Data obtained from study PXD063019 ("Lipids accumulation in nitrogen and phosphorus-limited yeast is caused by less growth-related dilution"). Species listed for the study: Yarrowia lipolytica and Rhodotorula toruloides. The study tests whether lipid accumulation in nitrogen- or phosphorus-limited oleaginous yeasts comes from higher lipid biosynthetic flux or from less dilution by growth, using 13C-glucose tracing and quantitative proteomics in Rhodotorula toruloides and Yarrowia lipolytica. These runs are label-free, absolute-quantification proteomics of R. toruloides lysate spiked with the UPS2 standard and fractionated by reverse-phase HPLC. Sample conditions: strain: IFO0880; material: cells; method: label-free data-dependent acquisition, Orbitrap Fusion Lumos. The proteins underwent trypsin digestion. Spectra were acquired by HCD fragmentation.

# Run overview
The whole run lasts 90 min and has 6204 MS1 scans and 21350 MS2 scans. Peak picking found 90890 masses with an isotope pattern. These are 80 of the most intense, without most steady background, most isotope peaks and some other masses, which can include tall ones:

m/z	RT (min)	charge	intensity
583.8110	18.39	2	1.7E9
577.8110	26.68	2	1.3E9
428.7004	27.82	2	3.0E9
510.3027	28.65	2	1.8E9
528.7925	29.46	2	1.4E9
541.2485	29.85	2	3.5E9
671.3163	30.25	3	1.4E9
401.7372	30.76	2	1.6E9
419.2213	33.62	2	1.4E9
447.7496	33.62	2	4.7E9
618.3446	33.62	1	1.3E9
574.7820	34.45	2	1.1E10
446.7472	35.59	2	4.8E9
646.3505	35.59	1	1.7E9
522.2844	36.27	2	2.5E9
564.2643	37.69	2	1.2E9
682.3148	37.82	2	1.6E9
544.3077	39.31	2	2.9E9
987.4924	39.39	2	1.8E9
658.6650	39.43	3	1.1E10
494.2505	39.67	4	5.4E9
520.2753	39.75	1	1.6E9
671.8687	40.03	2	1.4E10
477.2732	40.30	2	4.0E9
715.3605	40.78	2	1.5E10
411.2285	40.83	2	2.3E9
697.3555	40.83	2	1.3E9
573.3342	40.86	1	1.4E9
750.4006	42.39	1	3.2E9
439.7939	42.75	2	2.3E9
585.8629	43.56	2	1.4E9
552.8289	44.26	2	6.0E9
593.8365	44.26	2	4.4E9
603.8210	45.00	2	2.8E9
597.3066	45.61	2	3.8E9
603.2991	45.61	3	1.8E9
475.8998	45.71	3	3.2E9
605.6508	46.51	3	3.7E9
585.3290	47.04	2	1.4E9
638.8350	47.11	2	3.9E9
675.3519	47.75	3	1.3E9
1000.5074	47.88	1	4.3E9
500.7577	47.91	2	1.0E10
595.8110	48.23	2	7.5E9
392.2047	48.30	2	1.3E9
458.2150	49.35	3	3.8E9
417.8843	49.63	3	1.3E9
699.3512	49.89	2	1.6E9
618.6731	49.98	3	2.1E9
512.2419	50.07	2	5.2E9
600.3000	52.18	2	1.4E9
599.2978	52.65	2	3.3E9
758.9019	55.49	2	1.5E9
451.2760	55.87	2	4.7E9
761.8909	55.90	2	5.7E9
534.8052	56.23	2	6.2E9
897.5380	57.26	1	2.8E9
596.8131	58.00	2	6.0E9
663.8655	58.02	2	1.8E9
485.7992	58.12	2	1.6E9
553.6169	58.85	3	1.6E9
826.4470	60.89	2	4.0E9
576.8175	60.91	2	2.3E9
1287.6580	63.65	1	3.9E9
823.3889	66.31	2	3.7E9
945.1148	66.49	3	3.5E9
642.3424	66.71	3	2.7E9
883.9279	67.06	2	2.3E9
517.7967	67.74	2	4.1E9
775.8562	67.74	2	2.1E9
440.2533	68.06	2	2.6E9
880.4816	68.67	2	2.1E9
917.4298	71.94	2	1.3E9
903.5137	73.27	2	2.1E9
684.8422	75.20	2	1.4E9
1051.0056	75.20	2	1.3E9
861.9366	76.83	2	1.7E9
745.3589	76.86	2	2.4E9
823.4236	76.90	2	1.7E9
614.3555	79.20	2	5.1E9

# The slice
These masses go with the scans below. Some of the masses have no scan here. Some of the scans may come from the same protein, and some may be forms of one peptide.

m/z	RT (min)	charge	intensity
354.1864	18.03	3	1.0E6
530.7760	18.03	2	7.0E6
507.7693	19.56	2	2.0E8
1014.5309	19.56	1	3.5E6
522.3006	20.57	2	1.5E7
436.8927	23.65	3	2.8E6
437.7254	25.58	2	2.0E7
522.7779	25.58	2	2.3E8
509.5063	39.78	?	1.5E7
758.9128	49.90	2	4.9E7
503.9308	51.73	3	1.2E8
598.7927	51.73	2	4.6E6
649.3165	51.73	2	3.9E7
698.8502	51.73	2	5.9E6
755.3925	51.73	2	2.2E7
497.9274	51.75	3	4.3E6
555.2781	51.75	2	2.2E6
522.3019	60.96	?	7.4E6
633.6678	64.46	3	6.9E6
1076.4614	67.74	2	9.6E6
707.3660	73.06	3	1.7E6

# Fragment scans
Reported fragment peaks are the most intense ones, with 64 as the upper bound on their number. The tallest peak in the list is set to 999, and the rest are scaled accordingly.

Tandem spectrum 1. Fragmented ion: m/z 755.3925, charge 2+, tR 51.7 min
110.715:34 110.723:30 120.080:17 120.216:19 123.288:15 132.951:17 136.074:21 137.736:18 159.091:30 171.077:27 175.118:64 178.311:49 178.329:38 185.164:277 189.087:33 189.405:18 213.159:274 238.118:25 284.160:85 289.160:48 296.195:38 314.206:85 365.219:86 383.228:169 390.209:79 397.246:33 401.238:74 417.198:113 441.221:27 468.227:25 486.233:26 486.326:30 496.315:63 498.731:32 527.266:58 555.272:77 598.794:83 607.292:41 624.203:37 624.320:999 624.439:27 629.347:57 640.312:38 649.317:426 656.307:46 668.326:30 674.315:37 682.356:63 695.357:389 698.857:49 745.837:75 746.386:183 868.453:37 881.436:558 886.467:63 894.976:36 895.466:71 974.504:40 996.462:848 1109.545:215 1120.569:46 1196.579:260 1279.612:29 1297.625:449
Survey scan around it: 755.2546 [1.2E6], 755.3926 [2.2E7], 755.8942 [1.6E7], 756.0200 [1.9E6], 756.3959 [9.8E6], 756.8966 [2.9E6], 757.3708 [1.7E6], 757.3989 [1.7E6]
Identified fragments:
ion	m/z
y1	175.118
y2	289.160
y3	390.209
y4	527.266
y5	624.320
y6	695.357
y7	881.436
y7^2	441.221
y8	996.462
y8^2	498.731
y9	1109.545
y9^2	555.272
y10	1196.579
y10^2	598.794
y11	1297.625
y11^2	649.317
y12^2	698.857
b2	213.159
b3	314.206
b4	401.238
b6	629.347
b8	886.467
b10	1120.569
y5-17	607.292
y11-18	1279.612
y11-18^2	640.312
b3-18	296.195
b4-18	383.228
b5-18	496.315
b8-18	868.453
a2	185.164
parent-18^2	746.386
int(TS-18)	171.077
int(TS)	189.087
int(TSID)	417.198
int(IDWA)	486.233
W immonium	159.091
Candidate: LVTSIDWAPHTNR (confidence 0.99)
From: Arp2/3 complex 41 kDa subunit (FGENESH: predicted gene_9.116, A0A0K3CGT4)

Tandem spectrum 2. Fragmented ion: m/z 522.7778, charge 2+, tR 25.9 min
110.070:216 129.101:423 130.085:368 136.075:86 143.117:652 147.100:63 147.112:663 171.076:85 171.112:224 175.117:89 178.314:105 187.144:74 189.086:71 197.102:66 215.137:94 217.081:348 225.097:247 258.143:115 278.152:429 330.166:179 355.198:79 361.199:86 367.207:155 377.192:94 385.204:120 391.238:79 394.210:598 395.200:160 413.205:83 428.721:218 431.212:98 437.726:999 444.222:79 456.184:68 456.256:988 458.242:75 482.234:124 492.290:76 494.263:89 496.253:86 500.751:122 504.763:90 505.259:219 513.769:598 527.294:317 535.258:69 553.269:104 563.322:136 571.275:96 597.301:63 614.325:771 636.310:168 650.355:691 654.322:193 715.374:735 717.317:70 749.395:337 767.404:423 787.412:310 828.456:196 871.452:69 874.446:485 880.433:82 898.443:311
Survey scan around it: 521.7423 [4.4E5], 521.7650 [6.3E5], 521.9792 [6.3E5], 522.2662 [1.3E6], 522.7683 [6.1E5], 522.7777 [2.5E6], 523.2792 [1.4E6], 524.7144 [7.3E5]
Identified fragments:
ion	m/z
y1	147.112
y2	278.152
y3	391.238
y4	492.290
y5	563.322
y6	650.355
y7	787.412
y7^2	394.210
y8	874.446
y8^2	437.726
y9^2	494.263
b2	171.112
b3	258.143
b4	395.200
b5	482.234
b6	553.269
b7	654.322
b8	767.404
b9	898.443
y1-18	129.101
y1-17	130.085
y7-18^2	385.204
y8-18^2	428.721
b4-18	377.192
b6-18	535.258
b7-18	636.310
b8-18	749.395
b9-18	880.433
a2	143.117
a4	367.207
parent-18^2	513.769
int(TL-28)	187.144
int(SH-28)	197.102
int(TL)	215.137
int(SH)	225.097
H immonium	110.070
Candidate: GLSHSATLMK (confidence 0.99)
From: DUF1690 domain protein (Rt10032_c02g0967, A0A511K9C0)

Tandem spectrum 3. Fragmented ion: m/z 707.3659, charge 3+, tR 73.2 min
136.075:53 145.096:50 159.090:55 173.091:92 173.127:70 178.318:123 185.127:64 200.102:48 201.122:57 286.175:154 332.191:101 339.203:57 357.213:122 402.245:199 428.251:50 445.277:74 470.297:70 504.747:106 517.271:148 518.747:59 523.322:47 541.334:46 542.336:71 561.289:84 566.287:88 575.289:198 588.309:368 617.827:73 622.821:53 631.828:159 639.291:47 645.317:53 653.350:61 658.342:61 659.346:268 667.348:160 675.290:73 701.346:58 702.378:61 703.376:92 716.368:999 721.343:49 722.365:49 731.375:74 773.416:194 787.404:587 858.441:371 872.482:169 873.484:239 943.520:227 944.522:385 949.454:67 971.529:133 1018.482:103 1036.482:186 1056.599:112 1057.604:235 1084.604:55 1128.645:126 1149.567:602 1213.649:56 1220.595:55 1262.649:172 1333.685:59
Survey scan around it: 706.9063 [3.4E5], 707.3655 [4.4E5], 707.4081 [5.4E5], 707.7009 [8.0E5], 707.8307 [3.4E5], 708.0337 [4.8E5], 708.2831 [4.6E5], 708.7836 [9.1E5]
Identified fragments:
ion	m/z
y4	402.245
y5	517.271
y6	588.309
y7	659.346
y8	716.368
y9	787.404
y10	858.441
y11	971.529
y12	1084.604
b2	201.122
b5	639.291
b9	1036.482
b9^2	518.747
b10	1149.567
b10^2	575.289
b11	1262.649
b11^2	631.828
b12	1333.685
b12^2	667.348
b14^2	731.375
b10-18^2	566.287
b11-18^2	622.821
b12-18^2	658.342
b14-18^2	722.365
a2	173.127
int(LA)	185.127
int(AAG)	200.102
W immonium	159.090
Candidate: SLDWHPNSVLLAAGAADGVAR (confidence 0.99)
From: Arp2/3 complex 41 kDa subunit (FGENESH: predicted gene_9.116, A0A0K3CGT4)

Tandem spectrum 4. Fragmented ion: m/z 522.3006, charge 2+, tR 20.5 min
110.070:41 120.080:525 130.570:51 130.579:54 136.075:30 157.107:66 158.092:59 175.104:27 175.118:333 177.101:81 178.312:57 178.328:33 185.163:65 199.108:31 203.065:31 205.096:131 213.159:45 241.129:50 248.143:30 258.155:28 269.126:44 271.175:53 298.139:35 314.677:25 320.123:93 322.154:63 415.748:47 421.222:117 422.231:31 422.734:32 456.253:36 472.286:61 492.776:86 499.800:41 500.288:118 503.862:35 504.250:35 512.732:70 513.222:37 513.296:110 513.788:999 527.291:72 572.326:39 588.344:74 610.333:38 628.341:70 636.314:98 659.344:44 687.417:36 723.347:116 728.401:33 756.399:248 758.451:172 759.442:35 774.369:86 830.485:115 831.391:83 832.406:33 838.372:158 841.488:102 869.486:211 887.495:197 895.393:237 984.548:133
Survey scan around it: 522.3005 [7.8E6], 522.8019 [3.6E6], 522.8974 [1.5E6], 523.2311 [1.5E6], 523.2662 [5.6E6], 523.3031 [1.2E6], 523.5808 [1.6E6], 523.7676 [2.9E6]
Identified fragments:
ion	m/z
y1	175.118
y5	588.344
y6	687.417
y7	758.451
y8	887.495
b4	456.253
b5	527.291
b6	628.341
b6^2	314.677
b7	756.399
b8	869.486
y1-18	157.107
y1-17	158.092
y2-17	271.175
y4-17	500.288
b2-17	269.126
b6-18	610.333
a2	258.155
a7	728.401
a8	841.488
parent-18^2	513.296
parent-17^2	513.788
Candidate: REAVATQLR (confidence 0.99)
From: Mitochondrial escape protein 2 (FGENESH: predicted gene_4.71, A0A0K3C9K6)

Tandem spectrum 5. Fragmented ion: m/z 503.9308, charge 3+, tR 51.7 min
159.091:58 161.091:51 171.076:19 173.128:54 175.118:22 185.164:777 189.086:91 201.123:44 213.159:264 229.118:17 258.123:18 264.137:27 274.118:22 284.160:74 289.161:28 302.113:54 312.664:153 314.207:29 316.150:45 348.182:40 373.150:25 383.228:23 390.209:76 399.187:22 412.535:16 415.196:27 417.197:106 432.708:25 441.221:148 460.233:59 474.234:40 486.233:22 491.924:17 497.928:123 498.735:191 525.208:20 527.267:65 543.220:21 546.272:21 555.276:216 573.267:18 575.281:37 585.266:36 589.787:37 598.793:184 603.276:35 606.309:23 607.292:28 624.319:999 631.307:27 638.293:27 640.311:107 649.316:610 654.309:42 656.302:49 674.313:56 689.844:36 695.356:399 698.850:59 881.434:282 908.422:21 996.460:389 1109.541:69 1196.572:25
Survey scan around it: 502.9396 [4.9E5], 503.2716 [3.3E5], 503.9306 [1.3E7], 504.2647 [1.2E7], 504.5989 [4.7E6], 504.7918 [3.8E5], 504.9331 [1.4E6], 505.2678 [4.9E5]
The same neutral mass as scan 1, in a different charge state and at about the same time. The peaks in common include that scan's y8, y8^2, y9, y9^2, y10, y10^2, y11^2 and y12^2.
Identified fragments:
ion	m/z
y1	175.118
y2	289.161
y3	390.209
y4	527.267
y4^2	264.137
y5	624.319
y5^2	312.664
y6	695.356
y6^2	348.182
y7	881.434
y7^2	441.221
y8	996.460
y8^2	498.735
y9	1109.541
y9^2	555.276
y10	1196.572
y10^2	598.793
y11^2	649.316
y12^2	698.850
b2	213.159
b3	314.207
y5-18	606.309
y5-17	607.292
y7-17^2	432.708
y9-18^2	546.272
y10-18^2	589.787
y11-18^2	640.311
y12-18^2	689.844
b4-18	383.228
a2	185.164
parent-18^3	497.928
int(TS-28)	161.091
int(TS-18)	171.076
int(VT-28)	173.128
int(TS)	189.086
int(VT)	201.123
int(ID)	229.118
int(WA)	258.123
int(DW-28)	274.118
int(DW)	302.113
int(SID)	316.150
int(DWA)	373.150
int(IDW)	415.196
int(TSID)	417.197
int(IDWA)	486.233
W immonium	159.091
Candidate: LVTSIDWAPHTNR (confidence 0.99)
From: Arp2/3 complex 41 kDa subunit (FGENESH: predicted gene_9.116, A0A0K3CGT4)

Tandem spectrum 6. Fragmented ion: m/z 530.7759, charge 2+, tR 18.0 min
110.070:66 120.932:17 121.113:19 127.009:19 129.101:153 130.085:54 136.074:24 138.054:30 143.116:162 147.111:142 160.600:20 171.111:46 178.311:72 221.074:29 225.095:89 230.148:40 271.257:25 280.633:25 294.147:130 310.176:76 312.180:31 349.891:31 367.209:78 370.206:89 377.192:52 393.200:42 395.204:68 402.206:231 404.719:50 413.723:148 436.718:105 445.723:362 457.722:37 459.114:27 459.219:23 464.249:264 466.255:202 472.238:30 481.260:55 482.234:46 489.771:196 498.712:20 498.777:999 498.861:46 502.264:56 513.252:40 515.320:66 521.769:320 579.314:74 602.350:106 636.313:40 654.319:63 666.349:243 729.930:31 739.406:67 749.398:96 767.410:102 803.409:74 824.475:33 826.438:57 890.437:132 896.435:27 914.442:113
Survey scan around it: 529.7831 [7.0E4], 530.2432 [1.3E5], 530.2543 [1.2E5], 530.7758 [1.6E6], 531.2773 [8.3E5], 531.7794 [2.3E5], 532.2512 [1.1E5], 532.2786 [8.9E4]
Against scan 2, the neutral mass is about 16.00 Da heavier. Shared peaks include that scan's b2, b4, b5, b7, b8 and y1. Shifted by that mass: scan 2's b9 to 914.442, y2 to 294.147, y5 to 579.314, y6 to 666.349, y7 to 803.409.
Identified fragments:
ion	m/z
y1	147.111
y2	294.147
y5	579.314
y6	666.349
y7	803.409
y7^2	402.206
y8	890.437
y8^2	445.723
y9^2	502.264
b2	171.111
b4	395.204
b5	482.234
b7	654.319
b8	767.410
b9	914.442
b9^2	457.722
y1-18	129.101
y1-17	130.085
y5-64	515.320
y6-64	602.350
y7-64^2	370.206
y7-18^2	393.200
y8-64	826.438
y8-64^2	413.723
y8-18^2	436.718
b4-18	377.192
b7-18	636.313
b8-18	749.398
b9-18	896.435
a2	143.116
a3	230.148
a4	367.209
a8	739.406
parent-64^2	498.777
parent-18^2	521.769
int(SH)	225.095
H immonium	110.070
Candidate: GLSHSATLM[Oxidation]K (confidence 0.99)
From: DUF1690 domain protein (Rt10032_c02g0967, A0A511K9C0)

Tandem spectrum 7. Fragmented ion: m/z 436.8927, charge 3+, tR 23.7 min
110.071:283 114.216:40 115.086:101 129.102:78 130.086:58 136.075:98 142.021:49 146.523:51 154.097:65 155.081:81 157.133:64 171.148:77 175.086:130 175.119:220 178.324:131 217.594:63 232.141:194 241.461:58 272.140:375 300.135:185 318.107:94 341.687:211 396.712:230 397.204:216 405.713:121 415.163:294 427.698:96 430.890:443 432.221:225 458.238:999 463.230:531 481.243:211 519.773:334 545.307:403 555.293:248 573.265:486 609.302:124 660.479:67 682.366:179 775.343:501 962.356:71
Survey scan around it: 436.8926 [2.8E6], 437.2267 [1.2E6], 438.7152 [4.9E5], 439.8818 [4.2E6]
Identified fragments:
ion	m/z
y1	175.119
y3	432.221
y4	545.307
y5	682.366
y5^2	341.687
y6^2	405.713
y7^2	463.230
y8^2	519.773
y9^2	555.293
y6-17^2	397.204
b5-18	481.243
b6-18	609.302
parent-18^3	430.890
H immonium	110.071
Candidate: QAALDQHIQQ[Deamidated]R (confidence 0.70); else QAALDQHIQ[Deamidated]QR (confidence 0.30)
The doubt is over which residue is modified.
From: DUF1690 domain protein (Rt10032_c02g0967, A0A511K9C0)

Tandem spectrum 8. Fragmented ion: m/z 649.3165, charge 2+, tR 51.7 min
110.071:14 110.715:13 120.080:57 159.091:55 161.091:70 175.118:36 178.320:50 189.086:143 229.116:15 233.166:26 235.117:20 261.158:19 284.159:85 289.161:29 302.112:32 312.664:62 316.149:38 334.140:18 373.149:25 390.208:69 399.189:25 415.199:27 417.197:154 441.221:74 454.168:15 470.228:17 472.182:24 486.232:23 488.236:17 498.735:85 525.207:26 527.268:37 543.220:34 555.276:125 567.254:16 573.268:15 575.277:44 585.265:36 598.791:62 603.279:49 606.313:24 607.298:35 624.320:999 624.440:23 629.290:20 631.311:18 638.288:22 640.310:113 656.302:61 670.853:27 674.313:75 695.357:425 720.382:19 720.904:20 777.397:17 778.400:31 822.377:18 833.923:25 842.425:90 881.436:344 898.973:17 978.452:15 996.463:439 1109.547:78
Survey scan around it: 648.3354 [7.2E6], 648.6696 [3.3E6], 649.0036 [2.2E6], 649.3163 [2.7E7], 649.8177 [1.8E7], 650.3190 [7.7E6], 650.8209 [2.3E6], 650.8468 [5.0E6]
Against scan 1, the neutral mass is about 212.15 Da lighter. The two peak together, so the shorter may have broken off the longer in the ion source. Recurring here: scan 1's y6, y7, y7^2, y8, y8^2, y9, y9^2 and y10^2. Shifted by that mass: that scan's b4 to 189.086 (b2 here), b6 to 417.197 (b4 here), b8 to 674.313 (b6 here).
Identified fragments:
ion	m/z
y1	175.118
y2	289.161
y3	390.208
y4	527.268
y5	624.320
y5^2	312.664
y6	695.357
y7	881.436
y7^2	441.221
y8	996.463
y8^2	498.735
y9	1109.547
y9^2	555.276
y10^2	598.791
b2	189.086
b4	417.197
b5	603.279
b6	674.313
y5-18	606.313
y5-17	607.298
y8-18	978.452
b3-18	284.159
b4-18	399.189
b5-18	585.265
b6-18	656.302
a2	161.091
a5	575.277
parent-18^2	640.310
int(ID)	229.116
int(PH)	235.117
int(DW)	302.112
int(SID)	316.149
int(DWA)	373.149
int(IDW)	415.199
int(IDWA)	486.232
H immonium	110.071
W immonium	159.091
Candidate: TSIDWAPHTNR (confidence 0.99)
From: Arp2/3 complex 41 kDa subunit (FGENESH: predicted gene_9.116, A0A0K3CGT4)

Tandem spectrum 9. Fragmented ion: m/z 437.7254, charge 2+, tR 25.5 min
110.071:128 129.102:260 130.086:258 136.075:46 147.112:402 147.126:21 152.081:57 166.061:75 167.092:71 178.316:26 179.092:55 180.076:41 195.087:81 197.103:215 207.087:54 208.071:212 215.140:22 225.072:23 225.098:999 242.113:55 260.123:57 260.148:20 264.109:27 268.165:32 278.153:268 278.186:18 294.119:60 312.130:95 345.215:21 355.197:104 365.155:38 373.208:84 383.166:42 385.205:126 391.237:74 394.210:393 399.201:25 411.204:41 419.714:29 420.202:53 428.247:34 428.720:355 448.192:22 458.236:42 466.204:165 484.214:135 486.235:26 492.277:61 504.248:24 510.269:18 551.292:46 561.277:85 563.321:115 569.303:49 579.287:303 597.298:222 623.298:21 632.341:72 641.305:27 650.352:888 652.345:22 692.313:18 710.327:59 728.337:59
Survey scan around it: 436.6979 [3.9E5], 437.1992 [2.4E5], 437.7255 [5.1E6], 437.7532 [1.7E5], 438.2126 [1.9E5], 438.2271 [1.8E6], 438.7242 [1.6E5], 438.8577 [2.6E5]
Against scan 2, the neutral mass is about 170.10 Da lighter. The two peak together, so the shorter may have broken off the longer in the ion source. The peaks in common include scan 2's y1, y2, y3, y5, y6 and y7^2. Shifted by that mass: that scan's b4 to 225.098 (b2 here), b5 to 312.130 (b3 here), b6 to 383.166 (b4 here), b7 to 484.214 (b5 here), b8 to 597.298 (b6 here).
Identified fragments:
ion	m/z
y1	147.112
y2	278.153
y3	391.237
y5	563.321
y6	650.352
y7^2	394.210
b2	225.098
b3	312.130
b4	383.166
b5	484.214
b6	597.298
b7	728.337
y1-18	129.102
y1-17	130.086
y6-18	632.341
y7-18^2	385.205
b2-18	207.087
b3-18	294.119
b4-18	365.155
b5-18	466.204
b6-18	579.287
b7-18	710.327
a2	197.103
a6	569.303
parent-18^2	428.720
int(TL)	215.140
int(SAT-18)	242.113
int(SAT)	260.123
int(SATL)	373.208
H immonium	110.071
Candidate: SHSATLMK (confidence 0.99)
From: DUF1690 domain protein (Rt10032_c02g0967, A0A511K9C0)

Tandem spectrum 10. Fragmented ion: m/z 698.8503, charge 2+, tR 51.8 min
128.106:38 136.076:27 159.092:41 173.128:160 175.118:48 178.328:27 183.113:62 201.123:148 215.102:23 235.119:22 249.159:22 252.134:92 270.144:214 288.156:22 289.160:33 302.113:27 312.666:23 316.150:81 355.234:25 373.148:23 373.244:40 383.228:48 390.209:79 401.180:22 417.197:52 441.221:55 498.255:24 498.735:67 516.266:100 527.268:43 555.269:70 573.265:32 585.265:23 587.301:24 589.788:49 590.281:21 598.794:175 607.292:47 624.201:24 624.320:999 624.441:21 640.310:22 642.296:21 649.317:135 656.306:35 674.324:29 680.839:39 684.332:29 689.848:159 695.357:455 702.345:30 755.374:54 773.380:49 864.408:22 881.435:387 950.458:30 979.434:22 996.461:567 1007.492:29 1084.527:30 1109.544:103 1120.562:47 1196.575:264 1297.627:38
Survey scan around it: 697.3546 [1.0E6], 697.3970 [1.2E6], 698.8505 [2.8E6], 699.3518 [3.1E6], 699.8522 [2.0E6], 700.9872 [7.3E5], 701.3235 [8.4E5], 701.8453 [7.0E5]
Against scan 8, the neutral mass is about 99.07 Da heavier. The two peak together, so the shorter may have broken off the longer in the ion source. Shared peaks include scan 8's y5, y6, y7, y7^2, y8, y8^2, y9 and y10^2. Moved by the same mass: scan 8's b2 to 288.156 (b3 here), b4 to 516.266 (b5 here), b5 to 702.345 (b6 here), b6 to 773.380 (b7 here).
Identified fragments:
ion	m/z
y1	175.118
y2	289.160
y3	390.209
y4	527.268
y5	624.320
y6	695.357
y7	881.435
y7^2	441.221
y8	996.461
y8^2	498.735
y9	1109.544
y10	1196.575
y10^2	598.794
y11	1297.627
y11^2	649.317
b2	201.123
b3	288.156
b5	516.266
b6	702.345
b7	773.380
b9	1007.492
y5-17	607.292
y7-17	864.408
y8-17	979.434
y10-18^2	589.788
y10-17^2	590.281
y11-18^2	640.310
b2-18	183.113
b3-18	270.144
b4-18	383.228
b5-18	498.255
b6-18	684.332
b7-18	755.374
a2	173.128
parent-18^2	689.848
int(PH)	235.119
int(DW)	302.113
int(SID)	316.150
int(DWA)	373.148
int(TSID)	417.197
W immonium	159.092
Candidate: VTSIDWAPHTNR (confidence 0.99)
From: Arp2/3 complex 41 kDa subunit (FGENESH: predicted gene_9.116, A0A0K3CGT4)

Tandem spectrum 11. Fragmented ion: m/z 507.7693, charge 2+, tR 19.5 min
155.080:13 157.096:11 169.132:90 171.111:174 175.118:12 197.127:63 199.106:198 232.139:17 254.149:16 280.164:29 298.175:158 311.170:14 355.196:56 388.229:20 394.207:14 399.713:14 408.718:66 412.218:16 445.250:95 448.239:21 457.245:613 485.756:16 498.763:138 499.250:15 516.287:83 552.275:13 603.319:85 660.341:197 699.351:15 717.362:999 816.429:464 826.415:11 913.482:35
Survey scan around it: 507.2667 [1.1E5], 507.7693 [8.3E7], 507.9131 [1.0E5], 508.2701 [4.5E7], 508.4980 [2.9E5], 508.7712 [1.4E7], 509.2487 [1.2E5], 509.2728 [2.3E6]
Identified fragments:
ion	m/z
y1	175.118
y2	232.139
y4	388.229
y5	445.250
y6	516.287
y7	603.319
y8	660.341
y9	717.362
y10	816.429
y10^2	408.718
y11	913.482
y11^2	457.245
b2	199.106
b3	298.175
b4	355.196
b5	412.218
b6	499.250
y9-18	699.351
y10-18^2	399.713
y11-18^2	448.239
b3-18	280.164
b5-18	394.207
b7-18	552.275
a2	171.111
parent-18^2	498.763
int(VG)	157.096
int(PV-28)	169.132
int(PV)	197.127
int(PVG)	254.149
int(PVGG)	311.170
Candidate: TPVGGSAGGVGR (confidence 0.99)
From: Arp2/3 complex 41 kDa subunit (FGENESH: predicted gene_9.116, A0A0K3CGT4)

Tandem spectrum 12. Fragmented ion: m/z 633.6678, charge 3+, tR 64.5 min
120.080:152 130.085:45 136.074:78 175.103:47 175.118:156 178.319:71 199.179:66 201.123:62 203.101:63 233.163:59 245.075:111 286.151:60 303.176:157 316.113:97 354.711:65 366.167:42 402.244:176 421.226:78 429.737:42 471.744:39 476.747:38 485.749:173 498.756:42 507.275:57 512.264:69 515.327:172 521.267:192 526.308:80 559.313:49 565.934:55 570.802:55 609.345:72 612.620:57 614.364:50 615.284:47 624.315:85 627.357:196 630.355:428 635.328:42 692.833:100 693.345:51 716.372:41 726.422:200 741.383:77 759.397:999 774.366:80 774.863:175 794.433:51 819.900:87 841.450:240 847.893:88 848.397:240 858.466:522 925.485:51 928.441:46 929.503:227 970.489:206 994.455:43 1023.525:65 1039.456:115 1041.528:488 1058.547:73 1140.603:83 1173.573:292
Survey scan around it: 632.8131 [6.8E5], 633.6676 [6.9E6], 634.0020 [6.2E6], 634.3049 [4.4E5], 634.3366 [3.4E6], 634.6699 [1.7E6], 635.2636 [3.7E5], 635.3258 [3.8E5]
Identified fragments:
ion	m/z
y1	175.118
y2	303.176
y3	402.244
y4	515.327
y5	630.355
y6	759.397
y7	858.466
y7^2	429.737
y8	929.503
y9	1058.547
y10	1173.573
b5	526.308
b6	627.357
b7	726.422
b8	841.450
b8^2	421.226
b9	970.489
b9^2	485.749
b10	1041.528
b10^2	521.267
b11	1140.603
b11^2	570.802
b12^2	635.328
b13^2	692.833
y2-17	286.151
y6-18	741.383
b6-18	609.345
b7-18^2	354.711
b9-18^2	476.747
b10-18	1023.525
b10-18^2	512.264
int(TV)	201.123
int(DE)	245.075
int(DEA)	316.113
Candidate: IRAGQTVDEAVEDLVQR (confidence 0.99)
From: Mitochondrial escape protein 2 (FGENESH: predicted gene_4.71, A0A0K3C9K6)

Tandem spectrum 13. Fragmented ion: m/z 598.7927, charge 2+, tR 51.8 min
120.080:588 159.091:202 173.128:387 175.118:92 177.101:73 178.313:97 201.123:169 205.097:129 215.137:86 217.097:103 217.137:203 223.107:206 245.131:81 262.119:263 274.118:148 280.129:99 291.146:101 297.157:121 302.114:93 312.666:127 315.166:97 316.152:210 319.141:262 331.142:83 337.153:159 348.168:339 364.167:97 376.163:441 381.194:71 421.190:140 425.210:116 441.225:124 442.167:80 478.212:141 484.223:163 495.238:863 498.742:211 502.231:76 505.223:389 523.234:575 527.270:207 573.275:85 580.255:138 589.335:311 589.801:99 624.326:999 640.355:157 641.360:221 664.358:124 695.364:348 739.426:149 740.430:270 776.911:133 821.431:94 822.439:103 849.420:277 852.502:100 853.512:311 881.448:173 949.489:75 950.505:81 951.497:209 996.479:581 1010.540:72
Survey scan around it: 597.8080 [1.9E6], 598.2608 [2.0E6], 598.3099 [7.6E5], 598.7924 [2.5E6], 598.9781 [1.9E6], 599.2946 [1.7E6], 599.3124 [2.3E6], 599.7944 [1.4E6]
Against scan 8, this peptide measures about 101.05 Da lighter. The two peak together, so the shorter may have broken off the longer in the ion source. Recurring here: scan 8's y4, y5, y5^2, y6, y7, y7^2, y8 and y8^2. Moved by the same mass: that scan's b4 to 316.152 (b3 here), b5 to 502.231 (b4 here), b6 to 573.275 (b5 here).
Identified fragments:
ion	m/z
y1	175.118
y4	527.270
y5	624.326
y5^2	312.666
y6	695.364
y7	881.448
y7^2	441.225
y8	996.479
y8^2	498.742
b2	201.123
b3	316.152
b4	502.231
b5	573.275
b4-18	484.223
a2	173.128
parent-18^2	589.801
W immonium	159.091
Candidate: SIDWAPHTNR (confidence 0.99)
From: Arp2/3 complex 41 kDa subunit (FGENESH: predicted gene_9.116, A0A0K3CGT4)

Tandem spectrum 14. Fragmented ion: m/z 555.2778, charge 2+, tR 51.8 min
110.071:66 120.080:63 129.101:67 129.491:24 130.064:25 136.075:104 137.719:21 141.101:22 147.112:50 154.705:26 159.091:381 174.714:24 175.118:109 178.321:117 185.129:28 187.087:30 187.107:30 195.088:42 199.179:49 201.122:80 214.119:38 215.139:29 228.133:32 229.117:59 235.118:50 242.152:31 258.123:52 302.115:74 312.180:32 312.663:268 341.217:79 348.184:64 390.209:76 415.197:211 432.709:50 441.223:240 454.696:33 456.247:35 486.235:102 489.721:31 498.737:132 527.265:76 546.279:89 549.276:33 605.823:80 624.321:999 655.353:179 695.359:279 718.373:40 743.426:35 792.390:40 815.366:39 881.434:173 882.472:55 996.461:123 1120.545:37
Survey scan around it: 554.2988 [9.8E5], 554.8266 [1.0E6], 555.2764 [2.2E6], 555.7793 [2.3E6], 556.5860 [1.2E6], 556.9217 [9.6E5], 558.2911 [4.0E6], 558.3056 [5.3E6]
Against scan 13, the neutral mass is about 87.03 Da lighter. The two peak together, so the shorter may have broken off the longer in the ion source. The peaks in common include scan 13's y4, y5, y5^2, y6, y7, y7^2, y8 and y8^2. Shifted by that mass: scan 13's b3 to 229.117 (b2 here), b4 to 415.197 (b3 here), b5 to 486.235 (b4 here).
Identified fragments:
ion	m/z
y1	175.118
y3	390.209
y4	527.265
y5	624.321
y5^2	312.663
y6	695.359
y6^2	348.184
y7	881.434
y7^2	441.223
y8	996.461
y8^2	498.737
b2	229.117
b3	415.197
b4	486.235
y7-17^2	432.709
a2	201.122
parent-18^2	546.279
int(PH)	235.118
int(WA)	258.123
int(DW)	302.115
H immonium	110.071
W immonium	159.091
Candidate: IDWAPHTNR (confidence 0.99)
From: Arp2/3 complex 41 kDa subunit (FGENESH: predicted gene_9.116, A0A0K3CGT4)

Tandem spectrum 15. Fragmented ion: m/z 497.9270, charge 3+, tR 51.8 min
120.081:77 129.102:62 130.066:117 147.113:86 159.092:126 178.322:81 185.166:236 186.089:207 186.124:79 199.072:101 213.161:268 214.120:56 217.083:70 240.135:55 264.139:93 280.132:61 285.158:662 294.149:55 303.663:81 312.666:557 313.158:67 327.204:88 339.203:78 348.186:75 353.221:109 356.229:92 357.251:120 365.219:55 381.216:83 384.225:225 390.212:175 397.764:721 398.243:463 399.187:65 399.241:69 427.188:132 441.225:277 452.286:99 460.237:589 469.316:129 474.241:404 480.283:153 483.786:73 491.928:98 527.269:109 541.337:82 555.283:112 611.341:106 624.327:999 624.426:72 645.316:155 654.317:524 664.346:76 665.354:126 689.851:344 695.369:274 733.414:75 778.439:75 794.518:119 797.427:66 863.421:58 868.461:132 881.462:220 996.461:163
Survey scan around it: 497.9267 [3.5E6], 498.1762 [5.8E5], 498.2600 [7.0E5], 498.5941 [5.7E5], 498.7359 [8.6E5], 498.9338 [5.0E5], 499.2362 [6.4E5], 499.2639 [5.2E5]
Relative to scan 1, the neutral mass is about 18.01 Da lighter. The peaks in common include that scan's b2, y3, y4, y5, y6, y7^2, y8 and y9^2. Shifted by that mass, divided by the ion's charge: scan 1's b6 to 611.341, b8 to 868.461, y12^2 to 689.851.
Identified fragments:
ion	m/z
y3	390.212
y4	527.269
y4^2	264.139
y5	624.327
y5^2	312.666
y6	695.369
y6^2	348.186
y7^2	441.225
y8	996.461
y9^2	555.283
y12^2	689.851
y12^3	460.237
b2	213.161
b6	611.341
b7	797.427
b8	868.461
y5-18^2	303.663
y7-18	863.421
b4-18	365.219
a2	185.166
parent-18^3	491.928
int(T[Dehydrated]SID)	399.187
W immonium	159.092
Candidate: LVT[Dehydrated]SIDWAPHTNR (confidence 0.50); else LVTS[Dehydrated]IDWAPHTNR (confidence 0.35)
The doubt is over which residue is modified.
From: Arp2/3 complex 41 kDa subunit (FGENESH: predicted gene_9.116, A0A0K3CGT4)

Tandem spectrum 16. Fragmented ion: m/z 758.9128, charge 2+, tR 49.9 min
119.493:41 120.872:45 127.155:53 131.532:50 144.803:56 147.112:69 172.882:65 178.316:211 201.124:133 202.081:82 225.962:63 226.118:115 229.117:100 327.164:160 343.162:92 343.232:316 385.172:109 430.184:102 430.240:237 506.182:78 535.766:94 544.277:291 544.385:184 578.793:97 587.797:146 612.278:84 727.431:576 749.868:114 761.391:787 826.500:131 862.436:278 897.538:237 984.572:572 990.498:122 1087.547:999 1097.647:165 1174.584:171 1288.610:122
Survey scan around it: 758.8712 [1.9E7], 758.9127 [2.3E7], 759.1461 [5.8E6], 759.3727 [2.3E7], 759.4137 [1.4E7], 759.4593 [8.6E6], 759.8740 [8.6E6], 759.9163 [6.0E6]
Identified fragments:
ion	m/z
y1	147.112
y3	343.232
y7	727.431
y8	826.500
y9	897.538
y10	984.572
y11	1097.647
b13	1174.584
Candidate: TSSGSISAVPTSVPVK (confidence 0.90)
From: Proteophosphoglycan ppg4 (FGENESH: predicted gene_9.323, A0A0K3CPK0)

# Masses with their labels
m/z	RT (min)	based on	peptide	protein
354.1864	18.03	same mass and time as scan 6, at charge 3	GLSHSATLM[Oxidation]K	DUF1690 domain protein (A0A511K9C0)
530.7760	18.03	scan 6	GLSHSATLM[Oxidation]K	DUF1690 domain protein (A0A511K9C0)
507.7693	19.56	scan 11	TPVGGSAGGVGR	Arp2/3 complex 41 kDa subunit (A0A0K3CGT4)
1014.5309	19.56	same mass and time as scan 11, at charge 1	TPVGGSAGGVGR	Arp2/3 complex 41 kDa subunit (A0A0K3CGT4)
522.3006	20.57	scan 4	REAVATQLR	Mitochondrial escape protein 2 (A0A0K3C9K6)
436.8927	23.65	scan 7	QAALDQHIQQ[Deamidated]R (site uncertain)	DUF1690 domain protein (A0A511K9C0)
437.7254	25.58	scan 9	SHSATLMK	DUF1690 domain protein (A0A511K9C0)
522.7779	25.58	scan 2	GLSHSATLMK	DUF1690 domain protein (A0A511K9C0)
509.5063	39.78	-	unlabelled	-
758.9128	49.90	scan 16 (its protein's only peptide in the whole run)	TSSGSISAVPTSVPVK	Proteophosphoglycan ppg4 (A0A0K3CPK0) (rests on one peptide)
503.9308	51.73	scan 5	LVTSIDWAPHTNR	Arp2/3 complex 41 kDa subunit (A0A0K3CGT4)
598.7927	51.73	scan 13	SIDWAPHTNR	Arp2/3 complex 41 kDa subunit (A0A0K3CGT4)
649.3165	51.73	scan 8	TSIDWAPHTNR	Arp2/3 complex 41 kDa subunit (A0A0K3CGT4)
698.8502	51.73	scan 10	VTSIDWAPHTNR	Arp2/3 complex 41 kDa subunit (A0A0K3CGT4)
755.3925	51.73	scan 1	LVTSIDWAPHTNR	Arp2/3 complex 41 kDa subunit (A0A0K3CGT4)
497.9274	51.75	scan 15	LVT[Dehydrated]SIDWAPHTNR (site uncertain)	Arp2/3 complex 41 kDa subunit (A0A0K3CGT4)
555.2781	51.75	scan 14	IDWAPHTNR	Arp2/3 complex 41 kDa subunit (A0A0K3CGT4)
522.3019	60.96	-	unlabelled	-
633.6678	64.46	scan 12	IRAGQTVDEAVEDLVQR	Mitochondrial escape protein 2 (A0A0K3C9K6)
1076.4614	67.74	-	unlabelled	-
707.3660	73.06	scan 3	SLDWHPNSVLLAAGAADGVAR	Arp2/3 complex 41 kDa subunit (A0A0K3CGT4)

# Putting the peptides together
- Scans 1, 3, 5, 8, 10, 11, 13, 14 and 15: 7 peptides of Arp2/3 complex 41 kDa subunit (FGENESH: predicted gene_9.116, A0A0K3CGT4). These scans cover residues 55-67, 154-174 and 309-320 of its 1022 residues.
- Scans 2, 6, 7 and 9: 3 peptides of DUF1690 domain protein (Rt10032_c02g0967, A0A511K9C0). These scans cover residues 88-98 and 140-149 of its 220 residues.
- Scans 4 and 12: 2 peptides of Mitochondrial escape protein 2 (FGENESH: predicted gene_4.71, A0A0K3C9K6). These scans cover residues 1879-1887 and 2083-2099 of its 2286 residues.